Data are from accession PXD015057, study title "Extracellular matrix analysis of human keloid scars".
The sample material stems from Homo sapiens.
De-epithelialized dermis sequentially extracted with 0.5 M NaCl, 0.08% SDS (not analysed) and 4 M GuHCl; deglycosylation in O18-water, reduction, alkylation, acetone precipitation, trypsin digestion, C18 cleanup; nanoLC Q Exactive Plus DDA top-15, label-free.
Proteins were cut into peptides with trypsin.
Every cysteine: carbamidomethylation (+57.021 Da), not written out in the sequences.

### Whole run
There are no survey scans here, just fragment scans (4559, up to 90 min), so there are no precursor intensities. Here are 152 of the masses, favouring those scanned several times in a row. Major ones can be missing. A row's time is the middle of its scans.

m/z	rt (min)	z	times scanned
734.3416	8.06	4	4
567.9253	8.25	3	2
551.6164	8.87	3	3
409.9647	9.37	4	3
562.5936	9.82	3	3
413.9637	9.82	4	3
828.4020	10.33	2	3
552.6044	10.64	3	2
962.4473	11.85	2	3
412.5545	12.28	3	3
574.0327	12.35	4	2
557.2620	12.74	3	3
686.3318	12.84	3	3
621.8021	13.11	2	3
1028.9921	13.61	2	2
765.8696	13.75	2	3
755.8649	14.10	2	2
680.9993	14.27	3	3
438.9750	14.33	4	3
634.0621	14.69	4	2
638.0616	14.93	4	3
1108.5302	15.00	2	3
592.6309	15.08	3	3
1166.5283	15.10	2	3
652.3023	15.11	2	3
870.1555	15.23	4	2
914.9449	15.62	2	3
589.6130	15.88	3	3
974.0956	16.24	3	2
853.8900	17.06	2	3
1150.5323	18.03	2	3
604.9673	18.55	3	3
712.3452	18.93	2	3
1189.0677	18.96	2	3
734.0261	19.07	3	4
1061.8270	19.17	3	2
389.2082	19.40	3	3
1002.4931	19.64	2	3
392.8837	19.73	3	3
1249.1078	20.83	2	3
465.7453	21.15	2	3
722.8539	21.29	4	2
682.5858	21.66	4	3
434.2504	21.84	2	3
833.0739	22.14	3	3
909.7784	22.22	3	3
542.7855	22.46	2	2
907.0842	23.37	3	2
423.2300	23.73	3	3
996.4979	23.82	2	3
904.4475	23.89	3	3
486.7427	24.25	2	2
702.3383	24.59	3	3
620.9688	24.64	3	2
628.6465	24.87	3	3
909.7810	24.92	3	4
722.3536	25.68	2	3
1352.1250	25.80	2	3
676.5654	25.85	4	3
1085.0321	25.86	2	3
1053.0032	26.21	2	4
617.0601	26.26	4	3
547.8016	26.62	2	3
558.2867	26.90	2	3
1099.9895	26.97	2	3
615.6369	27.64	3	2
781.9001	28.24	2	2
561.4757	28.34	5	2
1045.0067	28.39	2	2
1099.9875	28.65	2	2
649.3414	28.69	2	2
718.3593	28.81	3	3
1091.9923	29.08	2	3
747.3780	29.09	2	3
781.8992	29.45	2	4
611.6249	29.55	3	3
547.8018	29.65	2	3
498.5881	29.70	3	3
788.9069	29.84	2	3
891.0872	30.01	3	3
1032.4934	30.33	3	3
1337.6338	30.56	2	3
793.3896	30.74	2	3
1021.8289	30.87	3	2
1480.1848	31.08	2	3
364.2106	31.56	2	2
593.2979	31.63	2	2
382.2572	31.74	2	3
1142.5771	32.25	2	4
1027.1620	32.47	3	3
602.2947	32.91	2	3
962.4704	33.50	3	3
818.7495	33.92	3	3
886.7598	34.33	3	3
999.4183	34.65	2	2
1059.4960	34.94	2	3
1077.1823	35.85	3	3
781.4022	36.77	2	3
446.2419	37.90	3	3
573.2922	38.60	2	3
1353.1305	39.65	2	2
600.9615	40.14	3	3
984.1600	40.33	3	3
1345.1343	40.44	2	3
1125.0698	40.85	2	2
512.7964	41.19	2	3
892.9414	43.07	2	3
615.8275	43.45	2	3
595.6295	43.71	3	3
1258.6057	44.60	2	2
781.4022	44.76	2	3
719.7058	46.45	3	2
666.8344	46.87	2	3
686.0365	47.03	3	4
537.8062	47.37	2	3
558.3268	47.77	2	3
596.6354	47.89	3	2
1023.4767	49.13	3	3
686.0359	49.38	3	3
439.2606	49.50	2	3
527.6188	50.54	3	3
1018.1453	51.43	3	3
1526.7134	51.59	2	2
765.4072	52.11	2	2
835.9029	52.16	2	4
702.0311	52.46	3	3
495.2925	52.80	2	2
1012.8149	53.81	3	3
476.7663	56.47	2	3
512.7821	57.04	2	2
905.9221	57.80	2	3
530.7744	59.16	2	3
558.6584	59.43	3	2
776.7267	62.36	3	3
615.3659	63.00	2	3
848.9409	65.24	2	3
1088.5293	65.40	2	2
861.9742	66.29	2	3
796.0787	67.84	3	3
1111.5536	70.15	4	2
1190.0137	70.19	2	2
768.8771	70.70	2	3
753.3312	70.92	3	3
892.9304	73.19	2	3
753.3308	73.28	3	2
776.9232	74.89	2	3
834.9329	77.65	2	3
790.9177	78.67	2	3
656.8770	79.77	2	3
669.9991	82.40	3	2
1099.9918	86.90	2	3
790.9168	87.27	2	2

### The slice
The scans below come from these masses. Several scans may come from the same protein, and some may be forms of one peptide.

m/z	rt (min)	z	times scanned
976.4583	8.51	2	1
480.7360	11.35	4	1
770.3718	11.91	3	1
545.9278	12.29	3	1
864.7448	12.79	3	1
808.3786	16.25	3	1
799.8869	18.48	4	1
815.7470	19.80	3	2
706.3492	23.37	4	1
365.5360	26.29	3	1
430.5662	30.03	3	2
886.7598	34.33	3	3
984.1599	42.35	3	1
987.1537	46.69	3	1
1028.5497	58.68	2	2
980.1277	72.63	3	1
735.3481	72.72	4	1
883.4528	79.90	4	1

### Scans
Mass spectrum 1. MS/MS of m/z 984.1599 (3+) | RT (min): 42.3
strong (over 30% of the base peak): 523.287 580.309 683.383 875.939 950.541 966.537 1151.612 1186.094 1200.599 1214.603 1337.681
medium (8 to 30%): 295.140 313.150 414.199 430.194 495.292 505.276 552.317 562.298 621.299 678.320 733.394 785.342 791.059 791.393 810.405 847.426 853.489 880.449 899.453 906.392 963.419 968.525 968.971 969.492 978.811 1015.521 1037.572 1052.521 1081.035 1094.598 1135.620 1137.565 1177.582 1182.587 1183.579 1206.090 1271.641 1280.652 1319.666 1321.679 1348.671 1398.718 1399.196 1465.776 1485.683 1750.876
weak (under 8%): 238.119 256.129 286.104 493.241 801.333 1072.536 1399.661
Peak annotations: y7 (683.383), y9 (853.489), y10 (966.537), y11 (1037.572), y12 (1094.598), y13 (1151.612), y14 (1280.652), y15 (1337.681), y16 (1465.776), y16²⁺ (733.394), y19 (1750.876), y19²⁺ (875.939), y23²⁺ (1052.521), y24²⁺ (1081.035), y25²⁺ (1137.565), y26²⁺ (1186.094), y27²⁺ (1214.603), y29²⁺ (1319.666), b3 (256.129), b4 (313.150), b6 (523.287), b7 (580.309), b10 (847.426), b12 (1015.521), b13 (1072.536), b14 (1200.599), b17 (1485.683), y18-H2O²⁺ (810.405), y26-NH3²⁺ (1177.582), y27-NH3²⁺ (1206.090), b3-H2O (238.119), b4-H2O (295.140), b6-H2O (505.276), b7-H2O (562.298), b14-H2O (1182.587), b14-NH3 (1183.579), a6 (495.292), a7 (552.317), int P(+15.99)GD (286.104), int P(+15.99)GDK (414.199), int DKGE (430.194), int PP(+15.99)GPAG (493.241)
Shortlist:
1. GPTGPIGPP(+15.99)GPAGQP(+15.99)GDKGEGGAP(+15.99)GLP(+15.99)GIAGPR [likely]
Protein: Collagen alpha-1(III) chain (COL3A1, P02461), if the peptide is right

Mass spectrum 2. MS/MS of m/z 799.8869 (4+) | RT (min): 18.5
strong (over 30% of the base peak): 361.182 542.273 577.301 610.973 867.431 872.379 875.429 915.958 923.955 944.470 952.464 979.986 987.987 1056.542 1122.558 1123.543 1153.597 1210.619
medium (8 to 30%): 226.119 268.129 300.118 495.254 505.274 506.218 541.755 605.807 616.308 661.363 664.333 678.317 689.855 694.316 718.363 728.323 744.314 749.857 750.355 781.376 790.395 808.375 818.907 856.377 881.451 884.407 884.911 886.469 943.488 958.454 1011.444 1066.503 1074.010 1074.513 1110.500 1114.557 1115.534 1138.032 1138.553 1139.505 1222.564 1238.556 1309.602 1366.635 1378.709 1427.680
Peak annotations: none made
Shortlist: not identified

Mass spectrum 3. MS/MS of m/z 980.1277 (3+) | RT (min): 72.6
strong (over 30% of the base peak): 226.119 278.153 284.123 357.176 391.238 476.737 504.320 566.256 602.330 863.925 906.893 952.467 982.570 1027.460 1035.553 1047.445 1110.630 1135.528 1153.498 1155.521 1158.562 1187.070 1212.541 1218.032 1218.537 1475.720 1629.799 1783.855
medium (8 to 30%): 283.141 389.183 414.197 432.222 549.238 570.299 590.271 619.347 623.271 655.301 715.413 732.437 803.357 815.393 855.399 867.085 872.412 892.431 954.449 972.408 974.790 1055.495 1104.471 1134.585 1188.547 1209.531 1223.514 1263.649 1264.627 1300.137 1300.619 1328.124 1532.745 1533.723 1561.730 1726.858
Peak annotations: y2 (278.153), y3 (391.238), y4 (504.320), y5 (619.347), y6 (732.437), y9 (1134.585), y10 (1263.649), y12 (1475.720), y13 (1532.745), y14 (1629.799), y14²⁺ (815.393), y15 (1726.858), y15²⁺ (863.925), y16 (1783.855), y16²⁺ (892.431), y21²⁺ (1158.562), y22²⁺ (1187.070), y25²⁺ (1328.124), b3 (284.123), b6 (566.256), b7 (623.271), b11 (1027.460), b12 (1155.521), b13 (1212.541), b14²⁺ (655.301), b21²⁺ (1047.445), b24²⁺ (1218.032), y5-NH3 (602.330), y6-NH3 (715.413), y15-NH3²⁺ (855.399), b6-NH3 (549.238), b24-NH3²⁺ (1209.531), int PQ (226.119), int GPQ (283.141), int PP(+15.99)GHQG (590.271), b24²⁺+i (1218.537)
Shortlist:
1. GPEGPQGPP(+15.99)GHQGPPGPDECEILDIIMK [likely]
Protein: Collagen alpha-1(VI) chain (COL6A1, P12109), if the peptide is right

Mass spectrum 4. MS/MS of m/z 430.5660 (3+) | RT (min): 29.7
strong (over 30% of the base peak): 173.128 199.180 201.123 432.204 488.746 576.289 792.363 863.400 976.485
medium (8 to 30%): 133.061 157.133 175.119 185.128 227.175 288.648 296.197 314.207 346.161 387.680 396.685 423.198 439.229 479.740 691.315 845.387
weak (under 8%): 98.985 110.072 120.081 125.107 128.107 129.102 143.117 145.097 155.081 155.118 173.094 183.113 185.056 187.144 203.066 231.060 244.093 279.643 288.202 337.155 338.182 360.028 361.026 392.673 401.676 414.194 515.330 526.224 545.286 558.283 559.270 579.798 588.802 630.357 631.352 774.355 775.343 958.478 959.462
Peak annotations: y1 (175.119), y2 (338.182), y3 (439.229), y4 (576.289), y4²⁺ (288.648), y5 (691.315), y5²⁺ (346.161), y6 (792.363), y6²⁺ (396.685), y7 (863.400), y7²⁺ (432.204), y8 (976.485), y8²⁺ (488.746), y9²⁺ (545.286), y10²⁺ (588.802), b2 (201.123), b3 (314.207), y4-H2O²⁺ (279.643), y5-H2O²⁺ (337.155), y6-H2O (774.355), y6-NH3 (775.343), y6-H2O²⁺ (387.680), y7-H2O (845.387), y7-H2O²⁺ (423.198), y8-H2O (958.478), y8-NH3 (959.462), y8-H2O²⁺ (479.740), y10-H2O²⁺ (579.798), b2-H2O (183.113), b3-H2O (296.197), a2 (173.128), int AT-CO (145.097), int AT-H2O (155.081), int IA-CO (157.133), int AT (173.094), int IA (185.128), int II-CO (199.180), int II (227.175), H immonium (110.072)
Shortlist:
1. LSIIATDHTYR [confident]
Protein: Collagen alpha-1(VI) chain (COL6A1, P12109)

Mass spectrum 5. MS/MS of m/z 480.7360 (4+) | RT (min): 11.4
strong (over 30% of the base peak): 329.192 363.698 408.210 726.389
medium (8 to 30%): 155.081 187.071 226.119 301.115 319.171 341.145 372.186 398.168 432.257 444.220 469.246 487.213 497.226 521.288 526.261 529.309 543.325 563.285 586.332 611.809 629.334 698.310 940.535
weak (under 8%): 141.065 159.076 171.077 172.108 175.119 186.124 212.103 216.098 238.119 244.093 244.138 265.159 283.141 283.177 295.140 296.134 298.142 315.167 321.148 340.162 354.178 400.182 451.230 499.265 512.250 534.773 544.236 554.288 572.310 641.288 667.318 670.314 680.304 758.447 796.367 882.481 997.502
Peak annotations: y1 (175.119), y3 (329.192), y4 (444.220), y5 (572.310), y6 (629.334), y6²⁺ (315.167), y7 (726.389), y7²⁺ (363.698), y9 (882.481), y10 (997.502), y11²⁺ (534.773), y12²⁺ (563.285), y13²⁺ (611.809), y13³⁺ (408.210), b5 (487.213), b7 (641.288), b7²⁺ (321.148), b8 (698.310), b18²⁺ (796.367), y11-NH3²⁺ (526.261), b3-H2O (283.141), b4-H2O (340.162), b4-NH3 (341.145), b4-NH3²⁺ (171.077), b8-H2O (680.304), a8 (670.314), int PG (155.081), int GE-CO (159.076), int KG (186.124), int GE (187.071), int PGG (212.103), int PGA (226.119), int GAD (244.093), int PGK (283.177), int GADG (301.115), int PGADG (398.168)
Shortlist:
1. GDKGEPGGPGADGVPGKDGPR [confident]
Protein: Collagen alpha-1(III) chain (COL3A1, P02461)

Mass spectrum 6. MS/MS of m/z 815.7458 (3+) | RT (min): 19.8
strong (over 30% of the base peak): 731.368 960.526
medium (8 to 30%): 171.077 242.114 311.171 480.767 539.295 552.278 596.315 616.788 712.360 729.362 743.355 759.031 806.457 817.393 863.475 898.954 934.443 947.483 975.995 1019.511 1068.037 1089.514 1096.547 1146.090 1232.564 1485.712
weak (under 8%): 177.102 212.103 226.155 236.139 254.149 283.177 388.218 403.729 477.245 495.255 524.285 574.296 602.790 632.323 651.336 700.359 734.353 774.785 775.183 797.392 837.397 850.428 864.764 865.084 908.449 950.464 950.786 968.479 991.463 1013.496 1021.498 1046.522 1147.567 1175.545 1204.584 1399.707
Peak annotations: y5 (539.295), y6 (596.315), y8 (806.457), y8²⁺ (403.729), y9 (863.475), y10 (960.526), y10²⁺ (480.767), y15 (1399.707), y15²⁺ (700.359), y18²⁺ (850.428), y19²⁺ (898.954), y20²⁺ (947.483), y21²⁺ (975.995), y22²⁺ (1019.511), y23²⁺ (1068.037), y24²⁺ (1096.547), y24³⁺ (731.368), y25²⁺ (1146.090), b3 (254.149), b4 (311.171), b6 (495.255), b7 (552.278), b12 (1046.522), b17 (1485.712), b17²⁺ (743.355), b3-H2O (236.139), b6-H2O (477.245), b17-H2O²⁺ (734.353), a3 (226.155), a4 (283.177), a7 (524.285), int P(+15.99)G (171.077), int GPS (242.114)
Shortlist:
1. GPVGPSGPPGKDGTSGHPGPIGPP(+15.99)GPR [likely]
Protein: Collagen alpha-1(III) chain (COL3A1, P02461), if the peptide is right

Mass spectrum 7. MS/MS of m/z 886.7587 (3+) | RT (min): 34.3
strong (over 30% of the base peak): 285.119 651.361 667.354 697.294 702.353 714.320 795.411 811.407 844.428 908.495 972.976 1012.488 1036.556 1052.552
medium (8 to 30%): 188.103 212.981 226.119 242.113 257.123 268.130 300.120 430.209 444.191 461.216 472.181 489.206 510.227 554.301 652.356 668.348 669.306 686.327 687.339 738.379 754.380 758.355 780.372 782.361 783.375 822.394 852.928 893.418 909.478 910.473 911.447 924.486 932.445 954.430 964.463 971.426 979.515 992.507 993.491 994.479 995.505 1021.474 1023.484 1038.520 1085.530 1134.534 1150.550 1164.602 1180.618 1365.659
Peak annotations: y6 (554.301), y7 (651.361), y8 (738.379), y9 (795.411), y10 (908.495), y11 (979.515), y12 (1036.556), y13 (1164.602), y19²⁺ (844.428), y22²⁺ (972.976), y25²⁺ (1085.530), b5 (489.206), b8 (714.320), b11 (971.426), y16-NH3²⁺ (702.353), y22-NH3²⁺ (964.463), b5-NH3 (472.181), b8-NH3 (697.294), a5 (461.216), a8 (686.327), int PGA (226.119), int GAP(+15.99) (242.113), int QQ (257.123), int P(+15.99)GP (268.130), int P(+15.99)GN (285.119), int P(+15.99)GNPGA (510.227)
Shortlist:
1. GFP(+15.99)GNPGAP(+15.99)GSP(+15.99)GPAGQQGAIGSPGPAGPR [unlikely]
Protein: Collagen alpha-1(III) chain (COL3A1, P02461), if the peptide is right

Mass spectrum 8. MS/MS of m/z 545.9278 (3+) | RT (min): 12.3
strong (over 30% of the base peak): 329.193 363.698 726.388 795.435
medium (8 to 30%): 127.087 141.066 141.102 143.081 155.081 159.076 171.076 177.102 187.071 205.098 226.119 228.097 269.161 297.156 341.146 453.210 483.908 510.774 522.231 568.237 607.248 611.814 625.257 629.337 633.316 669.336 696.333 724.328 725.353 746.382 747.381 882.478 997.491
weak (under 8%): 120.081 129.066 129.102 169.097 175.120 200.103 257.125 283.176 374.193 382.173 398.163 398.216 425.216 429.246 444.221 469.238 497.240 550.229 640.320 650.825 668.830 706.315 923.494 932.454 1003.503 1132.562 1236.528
Compared with scan 5, this peptide measures about 284.15 Da lighter. The peaks in common include that scan's y3, y4, y6, y7, y7²⁺, y9, y10 and y13²⁺.
Peak annotations: y1 (175.120), y3 (329.193), y4 (444.221), y6 (629.337), y7 (726.388), y7²⁺ (363.698), y9 (882.478), y10 (997.491), y13²⁺ (611.814), y14²⁺ (640.320), y15²⁺ (668.830), y16²⁺ (725.353), y16³⁺ (483.908), b2 (187.071), b7 (568.237), b7-H2O (550.229), a2 (159.076), int GP-CO (127.087), int GA (129.066), int P(+15.99)G-CO (143.081), int GP (155.081), int P(+15.99)G (171.076), int PGA (226.119), int P(+15.99)GG (228.097), int PGK (283.176), int PGAD (341.146), int P(+15.99)GGPG (382.173), int PGADG (398.163), int P(+15.99)GGPGA (453.210), y15²⁺+i (669.336)
Shortlist:
1. GEP(+15.99)GGPGADGVPGKDGPR [probable]
Protein: Collagen alpha-1(III) chain (COL3A1, P02461)

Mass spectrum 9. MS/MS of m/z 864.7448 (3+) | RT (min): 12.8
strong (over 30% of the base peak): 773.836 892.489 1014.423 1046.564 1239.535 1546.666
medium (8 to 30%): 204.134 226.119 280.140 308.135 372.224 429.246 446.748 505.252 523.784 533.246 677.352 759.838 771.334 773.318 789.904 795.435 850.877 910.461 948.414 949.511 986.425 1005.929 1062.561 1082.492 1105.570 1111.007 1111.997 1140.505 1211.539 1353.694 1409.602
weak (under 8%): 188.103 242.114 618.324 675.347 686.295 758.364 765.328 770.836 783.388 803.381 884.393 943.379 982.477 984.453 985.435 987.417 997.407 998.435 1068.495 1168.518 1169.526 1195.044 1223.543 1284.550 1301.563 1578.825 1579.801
Peak annotations: y2 (204.134), y4 (372.224), y5 (429.246), y9 (795.435), y10 (892.489), y10²⁺ (446.748), y11 (949.511), y12 (1046.564), y12²⁺ (523.784), y15 (1353.694), y15²⁺ (677.352), y18²⁺ (789.904), y21²⁺ (910.461), y23²⁺ (982.477), b8 (773.318), b10 (943.379), b11 (1014.423), b14 (1239.535), b16 (1409.602), b17 (1546.666), b17²⁺ (773.836), b19²⁺ (850.877), b24²⁺ (1082.492), b25²⁺ (1111.007), b27²⁺ (1195.044), b11-NH3 (997.407), b17-NH3²⁺ (765.328), a11 (986.425), a14 (1211.539), int GAP (226.119), int P(+15.99)GA (242.114), int P(+15.99)GH (308.135), int PGAP(+15.99)GH (533.246)
Shortlist:
1. GDRGENGSP(+15.99)GAPGAP(+15.99)GHPGPP(+15.99)GPVGPAGK [likely]
Protein: Collagen alpha-1(III) chain (COL3A1, P02461), if the peptide is right

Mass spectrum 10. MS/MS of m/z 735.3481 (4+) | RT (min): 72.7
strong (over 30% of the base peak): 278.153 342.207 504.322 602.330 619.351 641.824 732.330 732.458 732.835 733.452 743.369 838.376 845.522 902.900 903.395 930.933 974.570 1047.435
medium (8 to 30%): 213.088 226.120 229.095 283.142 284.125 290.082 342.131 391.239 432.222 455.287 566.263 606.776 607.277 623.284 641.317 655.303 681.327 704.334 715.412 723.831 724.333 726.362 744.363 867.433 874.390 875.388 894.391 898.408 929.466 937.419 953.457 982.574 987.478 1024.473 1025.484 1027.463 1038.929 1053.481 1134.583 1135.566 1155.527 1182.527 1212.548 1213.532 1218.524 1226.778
Peak annotations: y2 (278.153), y3 (391.239), y4 (504.322), y5 (619.351), y7 (845.522), y8 (974.570), y9 (1134.583), b3 (284.125), b6 (566.263), b7 (623.284), b11 (1027.463), b12 (1155.527), b13 (1212.548), b13²⁺ (606.776), b14²⁺ (655.303), b16²⁺ (732.330), b18²⁺ (838.376), b19²⁺ (902.900), b21²⁺ (1047.435), y5-NH3 (602.330), y6-NH3 (715.412), y11-NH3²⁺ (681.327), b16-NH3²⁺ (723.831), b19-NH3²⁺ (894.391), b21-NH3²⁺ (1038.929), int PD (213.088), int PQ (226.120), int GPQ (283.142), int EC (290.082), int PDE (342.131), int ILDI (455.287), b13²⁺+i (607.277), b16-NH3²⁺+i (724.333), b16²⁺+i (732.835), b19²⁺+i (903.395)
Shortlist:
1. GPEGPQGPP(+15.99)GHQGPPGPDECEILDIIMK [probable]
2. GPEGPQGP(+15.99)PGHQGPPGPDECEILDIIMK [unlikely]
Protein: Collagen alpha-1(VI) chain (COL6A1, P12109)

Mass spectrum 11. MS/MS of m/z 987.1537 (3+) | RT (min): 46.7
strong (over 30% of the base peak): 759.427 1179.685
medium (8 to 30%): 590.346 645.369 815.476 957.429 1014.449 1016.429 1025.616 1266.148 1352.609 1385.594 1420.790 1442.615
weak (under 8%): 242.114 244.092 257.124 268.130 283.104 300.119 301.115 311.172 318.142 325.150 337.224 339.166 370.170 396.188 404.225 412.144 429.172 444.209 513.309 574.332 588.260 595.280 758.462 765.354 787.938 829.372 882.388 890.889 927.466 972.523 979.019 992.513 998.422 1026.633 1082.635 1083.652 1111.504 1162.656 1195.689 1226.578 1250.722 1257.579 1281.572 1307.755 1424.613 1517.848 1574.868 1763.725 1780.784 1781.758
Peak annotations: none made
Shortlist: none found

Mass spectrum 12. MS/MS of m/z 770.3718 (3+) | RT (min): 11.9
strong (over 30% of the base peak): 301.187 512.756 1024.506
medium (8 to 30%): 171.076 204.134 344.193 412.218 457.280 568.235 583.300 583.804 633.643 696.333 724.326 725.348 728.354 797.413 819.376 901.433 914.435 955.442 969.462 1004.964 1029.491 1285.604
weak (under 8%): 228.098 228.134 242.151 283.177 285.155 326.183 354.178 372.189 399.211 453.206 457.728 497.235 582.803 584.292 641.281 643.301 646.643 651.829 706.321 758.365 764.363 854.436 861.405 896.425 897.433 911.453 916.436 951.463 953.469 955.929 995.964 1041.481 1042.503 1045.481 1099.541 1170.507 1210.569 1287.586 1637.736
Peak annotations: none made
Shortlist: unidentified

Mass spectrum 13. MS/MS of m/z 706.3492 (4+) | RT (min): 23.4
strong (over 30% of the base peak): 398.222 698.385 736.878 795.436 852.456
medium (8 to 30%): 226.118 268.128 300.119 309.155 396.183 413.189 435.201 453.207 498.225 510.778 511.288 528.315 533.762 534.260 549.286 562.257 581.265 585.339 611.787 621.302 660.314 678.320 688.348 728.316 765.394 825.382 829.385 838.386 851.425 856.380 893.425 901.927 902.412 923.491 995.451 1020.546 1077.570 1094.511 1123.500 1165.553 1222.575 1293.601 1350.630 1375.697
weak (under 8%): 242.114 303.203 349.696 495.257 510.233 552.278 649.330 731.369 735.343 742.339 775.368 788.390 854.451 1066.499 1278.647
Peak annotations: y3 (303.203), y5 (528.315), y6 (585.339), y7 (698.385), y7²⁺ (349.696), y8 (795.436), y8²⁺ (398.222), y9 (852.456), y10 (923.491), y11 (1020.546), y11²⁺ (510.778), y12 (1077.570), y15 (1278.647), y16 (1375.697), y16²⁺ (688.348), y17²⁺ (736.878), y18²⁺ (765.394), b3 (242.114), b8 (742.339), b10 (856.380), b13 (1123.500), b13²⁺ (562.257), b14 (1222.575), b14²⁺ (611.787), b15 (1293.601), b16 (1350.630), b22²⁺ (901.927), y5-NH3 (511.288), int PQ (226.118), int GPP(+15.99) (268.128), int P(+15.99)GE (300.119), int GPPG (309.155), int P(+15.99)GPQG (453.207), int PP(+15.99)GVAG (495.257), int P(+15.99)GPQGV (552.278)
Shortlist:
1. GAP(+15.99)GEKGEGGPP(+15.99)GVAGPPGGSGPAGPP(+15.99)GPQGVK [likely]
Protein: Collagen alpha-1(III) chain (COL3A1, P02461), if the peptide is right

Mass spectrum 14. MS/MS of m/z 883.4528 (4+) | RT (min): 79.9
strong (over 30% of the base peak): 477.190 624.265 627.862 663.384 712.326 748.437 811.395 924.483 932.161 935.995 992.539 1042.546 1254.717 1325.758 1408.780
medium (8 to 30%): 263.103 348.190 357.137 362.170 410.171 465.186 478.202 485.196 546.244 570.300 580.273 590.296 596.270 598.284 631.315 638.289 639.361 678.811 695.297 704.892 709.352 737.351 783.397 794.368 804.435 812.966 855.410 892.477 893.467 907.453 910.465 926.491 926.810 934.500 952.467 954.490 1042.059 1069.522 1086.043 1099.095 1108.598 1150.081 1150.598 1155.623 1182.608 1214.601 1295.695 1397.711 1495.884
Peak annotations: y12 (1254.717), y12²⁺ (627.862), y13 (1325.758), y13²⁺ (663.384), y15 (1495.884), y15²⁺ (748.437), y17²⁺ (892.477), y18²⁺ (935.995), y19²⁺ (992.539), y20²⁺ (1042.059), y21²⁺ (1099.095), y22²⁺ (1155.623), y27²⁺ (1397.711), y27³⁺ (932.161), b3 (362.170), b4 (477.190), b5 (624.265), b6 (737.351), a5 (596.270), a6 (709.352), int FD (263.103), int FDF (410.171), int PGSDQ (485.196), int PGSDQL (598.284)
Shortlist:
1. DVFDFIPGSDQLNVISCQGLAPSQGRP(+15.99)GLSLVK [unlikely]
Protein: Collagen alpha-1(VI) chain (COL6A1, P12109), if the peptide is right

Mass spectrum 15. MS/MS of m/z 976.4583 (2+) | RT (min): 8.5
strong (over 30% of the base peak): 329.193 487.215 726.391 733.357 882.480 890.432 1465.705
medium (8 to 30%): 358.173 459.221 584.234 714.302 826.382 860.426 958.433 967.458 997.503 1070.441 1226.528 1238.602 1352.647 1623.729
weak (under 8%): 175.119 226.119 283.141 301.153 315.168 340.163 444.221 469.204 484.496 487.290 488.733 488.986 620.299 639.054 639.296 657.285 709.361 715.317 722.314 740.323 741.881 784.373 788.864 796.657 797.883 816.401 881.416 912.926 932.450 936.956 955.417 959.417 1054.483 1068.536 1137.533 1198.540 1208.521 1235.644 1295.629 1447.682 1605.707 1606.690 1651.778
Relative to scan 5, this peptide measures about 31.99 Da heavier. Recurring here: scan 5's b5, y1, y3, y4, y7, y9 and y10.
Peak annotations: y1 (175.119), y3 (329.193), y4 (444.221), y7 (726.391), y9 (882.480), y10 (997.503), y11 (1068.536), y13 (1238.602), y14 (1295.629), y15 (1352.647), y16 (1465.705), y16²⁺ (733.357), y17²⁺ (797.883), y18 (1651.778), y18²⁺ (826.382), y19²⁺ (890.432), b3 (301.153), b4 (358.173), b5 (487.215), b7 (657.285), b8 (714.302), b11 (955.417), b12 (1070.441), b14 (1226.528), b18 (1623.729), y7-NH3 (709.361), y16-H2O (1447.682), y17-H2O²⁺ (788.864), y19-H2O²⁺ (881.416), b3-H2O (283.141), b4-H2O (340.163), b5-H2O (469.204), b14-H2O (1208.521), b18-H2O (1605.707), b18-NH3 (1606.690), a5 (459.221), a14 (1198.540), prec-H2O²⁺ (967.458), int KGE (315.168)
Shortlist:
1. GDKGEP(+15.99)GGP(+15.99)GADGVPGKDGPR [likely]
Protein: Collagen alpha-1(III) chain (COL3A1, P02461), if the peptide is right

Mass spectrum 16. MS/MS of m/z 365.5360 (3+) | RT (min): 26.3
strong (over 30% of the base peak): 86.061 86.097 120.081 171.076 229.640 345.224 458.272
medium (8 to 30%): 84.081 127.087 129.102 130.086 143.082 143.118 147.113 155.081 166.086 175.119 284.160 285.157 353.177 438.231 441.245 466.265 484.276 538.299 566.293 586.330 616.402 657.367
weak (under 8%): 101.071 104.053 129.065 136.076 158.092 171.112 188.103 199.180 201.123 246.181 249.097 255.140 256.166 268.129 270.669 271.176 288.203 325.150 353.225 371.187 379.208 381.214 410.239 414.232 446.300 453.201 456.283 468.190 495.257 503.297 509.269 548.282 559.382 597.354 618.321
Peak annotations: y1 (175.119), y2 (288.203), y3 (345.224), y4 (458.272), y4²⁺ (229.640), y6 (586.330), y7 (657.367), b2 (155.081), b3 (268.129), b4 (325.150), b5 (438.231), b6 (509.269), b7 (566.293), y1-NH3 (158.092), y2-NH3 (271.176), y4-NH3 (441.245), y6-NH3²⁺ (285.157), b7-H2O (548.282), a2 (127.087), a5 (410.239), a7 (538.299), int AG-CO (101.071), int AG (129.065), int P(+15.99)G-CO (143.082), int GL-CO (143.118), int P(+15.99)G (171.076), int GL (171.112), int P(+15.99)GL (284.160), int PP(+15.99)GL (381.214), L/I immonium (86.097)
Shortlist:
1. GPP(+15.99)GLAGAP(+15.99)GLR [likely]
Protein: Collagen alpha-1(III) chain (COL3A1, P02461), if the peptide is right

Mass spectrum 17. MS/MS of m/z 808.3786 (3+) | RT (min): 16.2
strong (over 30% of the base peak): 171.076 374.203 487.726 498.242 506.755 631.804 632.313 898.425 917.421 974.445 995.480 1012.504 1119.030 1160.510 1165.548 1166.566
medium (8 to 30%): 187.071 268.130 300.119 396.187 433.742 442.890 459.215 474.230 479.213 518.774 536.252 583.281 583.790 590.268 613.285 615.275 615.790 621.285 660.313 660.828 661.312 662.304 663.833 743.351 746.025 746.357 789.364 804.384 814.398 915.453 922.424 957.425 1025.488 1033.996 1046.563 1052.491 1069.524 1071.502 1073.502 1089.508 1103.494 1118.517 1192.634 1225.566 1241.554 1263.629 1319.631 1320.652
Peak annotations: y4 (374.203), y10 (915.453), y11 (1012.504), y11²⁺ (506.755), y12 (1069.524), y13 (1166.566), y13²⁺ (583.790), y14 (1263.629), y14²⁺ (632.313), y15 (1320.652), y15²⁺ (660.828), y23²⁺ (1033.996), y25²⁺ (1119.030), y25³⁺ (746.357), b2 (187.071), b3 (300.119), b12 (1103.494), b13 (1160.510), y7-NH3 (615.275), y10-NH3 (898.425), y11-NH3 (995.480), y11-NH3²⁺ (498.242), y12-NH3 (1052.491), b11-H2O (957.425), b11-H2O²⁺ (479.213), int P(+15.99)G (171.076), int P(+15.99)GP (268.130), int P(+15.99)GPQ (396.187), int P(+15.99)GPQGH (590.268)
Shortlist:
1. GEP(+15.99)GPQGHAGAQGPPGPP(+15.99)GINGSP(+15.99)GGK [possible]
Protein: Collagen alpha-1(III) chain (COL3A1, P02461), if the peptide is right

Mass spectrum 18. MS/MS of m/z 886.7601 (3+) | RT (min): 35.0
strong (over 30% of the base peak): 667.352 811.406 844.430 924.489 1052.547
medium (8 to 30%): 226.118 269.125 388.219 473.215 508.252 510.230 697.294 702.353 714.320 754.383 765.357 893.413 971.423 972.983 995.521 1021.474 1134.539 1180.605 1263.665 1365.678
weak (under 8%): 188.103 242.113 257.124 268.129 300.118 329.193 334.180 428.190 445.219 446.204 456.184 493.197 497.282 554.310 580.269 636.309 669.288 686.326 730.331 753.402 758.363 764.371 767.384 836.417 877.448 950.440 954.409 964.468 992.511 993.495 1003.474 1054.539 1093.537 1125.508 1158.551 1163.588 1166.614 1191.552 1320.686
Peak annotations: y3 (329.193), y5 (497.282), y6 (554.310), y7 (667.352), y7²⁺ (334.180), y8 (754.383), y9 (811.406), y10 (924.489), y11 (995.521), y12 (1052.547), y13 (1180.605), y15 (1365.678), y17²⁺ (767.384), y19²⁺ (844.430), y22²⁺ (972.983), y25²⁺ (1093.537), b5 (473.215), b8 (714.320), b11 (971.423), y13-NH3 (1163.588), y22-NH3²⁺ (964.468), b5-NH3 (456.184), b8-NH3 (697.294), a5 (445.219), a8 (686.326), int GPA (226.118), int P(+15.99)GA (242.113), int QQ (257.124), int P(+15.99)GP (268.129), int PGN (269.125), int PGPAGQ (508.252), int PGNP(+15.99)GA (510.230)
Shortlist:
1. GFPGNP(+15.99)GAP(+15.99)GSPGPAGQQGAIGSP(+15.99)GPAGPR [likely]
Protein: Collagen alpha-1(III) chain (COL3A1, P02461), if the peptide is right

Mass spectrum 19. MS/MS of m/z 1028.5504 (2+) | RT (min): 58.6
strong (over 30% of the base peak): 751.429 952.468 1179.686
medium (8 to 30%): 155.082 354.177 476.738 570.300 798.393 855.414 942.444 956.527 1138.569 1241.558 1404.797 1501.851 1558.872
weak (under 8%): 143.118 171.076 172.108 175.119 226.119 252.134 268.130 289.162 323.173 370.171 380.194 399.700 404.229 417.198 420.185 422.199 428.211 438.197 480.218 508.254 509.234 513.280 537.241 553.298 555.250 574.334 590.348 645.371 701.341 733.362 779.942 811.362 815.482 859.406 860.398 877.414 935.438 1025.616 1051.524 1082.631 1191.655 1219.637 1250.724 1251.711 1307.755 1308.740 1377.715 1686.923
Peak annotations: y1 (175.119), y4 (404.229), y6 (574.334), y7 (645.371), y9 (815.482), y11 (1025.616), y12 (1082.631), y13 (1179.686), y13²⁺ (590.348), y14 (1250.724), y15 (1307.755), y16 (1404.797), y17 (1501.851), y17²⁺ (751.429), y18 (1558.872), y18²⁺ (779.942), y19 (1686.923), y22²⁺ (956.527), b5 (370.171), b7 (555.250), b11 (877.414), b6-H2O (480.218), b7-H2O (537.241), b11-H2O (859.406), b11-NH3 (860.398), int PG (155.082), int PGA (226.119), int GPP (252.134), int PPGA (323.173), int PGAQ (354.177), int QGPP (380.194), int PGAQGP (508.254)
Shortlist:
1. GSPGAQGPPGAPGPLGIAGITGAR [confident]
Protein: Collagen alpha-1(III) chain (COL3A1, P02461)

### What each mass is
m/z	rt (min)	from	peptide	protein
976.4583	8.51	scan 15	GDKGEP(+15.99)GGP(+15.99)GADGVPGKDGPR (uncertain)	COL3A1, if the peptide is right
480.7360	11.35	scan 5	GDKGEPGGPGADGVPGKDGPR	COL3A1
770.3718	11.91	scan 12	unknown	-
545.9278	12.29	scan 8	GEP(+15.99)GGPGADGVPGKDGPR	COL3A1
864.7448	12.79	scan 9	GDRGENGSP(+15.99)GAPGAP(+15.99)GHPGPP(+15.99)GPVGPAGK (uncertain)	COL3A1, if the peptide is right
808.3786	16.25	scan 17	GEP(+15.99)GPQGHAGAQGPPGPP(+15.99)GINGSP(+15.99)GGK (only a guess)	COL3A1, if the peptide is right
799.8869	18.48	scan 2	unknown	-
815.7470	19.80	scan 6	GPVGPSGPPGKDGTSGHPGPIGPP(+15.99)GPR (uncertain)	COL3A1, if the peptide is right
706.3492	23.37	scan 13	GAP(+15.99)GEKGEGGPP(+15.99)GVAGPPGGSGPAGPP(+15.99)GPQGVK (uncertain)	COL3A1, if the peptide is right
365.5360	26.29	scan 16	GPP(+15.99)GLAGAP(+15.99)GLR (uncertain)	COL3A1, if the peptide is right
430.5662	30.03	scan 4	LSIIATDHTYR	COL6A1
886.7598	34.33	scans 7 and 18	GFPGNP(+15.99)GAP(+15.99)GSPGPAGQQGAIGSP(+15.99)GPAGPR (uncertain)	COL3A1, if the peptide is right
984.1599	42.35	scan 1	GPTGPIGPP(+15.99)GPAGQP(+15.99)GDKGEGGAP(+15.99)GLP(+15.99)GIAGPR (uncertain)	COL3A1, if the peptide is right
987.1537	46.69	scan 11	unknown	-
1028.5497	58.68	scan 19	GSPGAQGPPGAPGPLGIAGITGAR	COL3A1
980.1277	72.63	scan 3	GPEGPQGPP(+15.99)GHQGPPGPDECEILDIIMK (uncertain)	COL6A1, if the peptide is right
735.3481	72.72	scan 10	GPEGPQGPP(+15.99)GHQGPPGPDECEILDIIMK (site uncertain)	COL6A1
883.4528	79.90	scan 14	DVFDFIPGSDQLNVISCQGLAPSQGRP(+15.99)GLSLVK (only a guess)	COL6A1, if the peptide is right

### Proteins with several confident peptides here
- Scans 4 and 10: 2 peptides of Collagen alpha-1(VI) chain (COL6A1, P12109). These scans cover residues 200-210 and 575-602 of its 1028 residues. Scans 3 and 14 may belong here too.
- Scans 5, 8 and 19: 3 peptides of Collagen alpha-1(III) chain (COL3A1, P02461). These scans cover residues 741-761 and 933-956 of its 1466 residues. Scans 1, 6, 7, 9, 13, 15, 16, 17 and 18 may belong here too.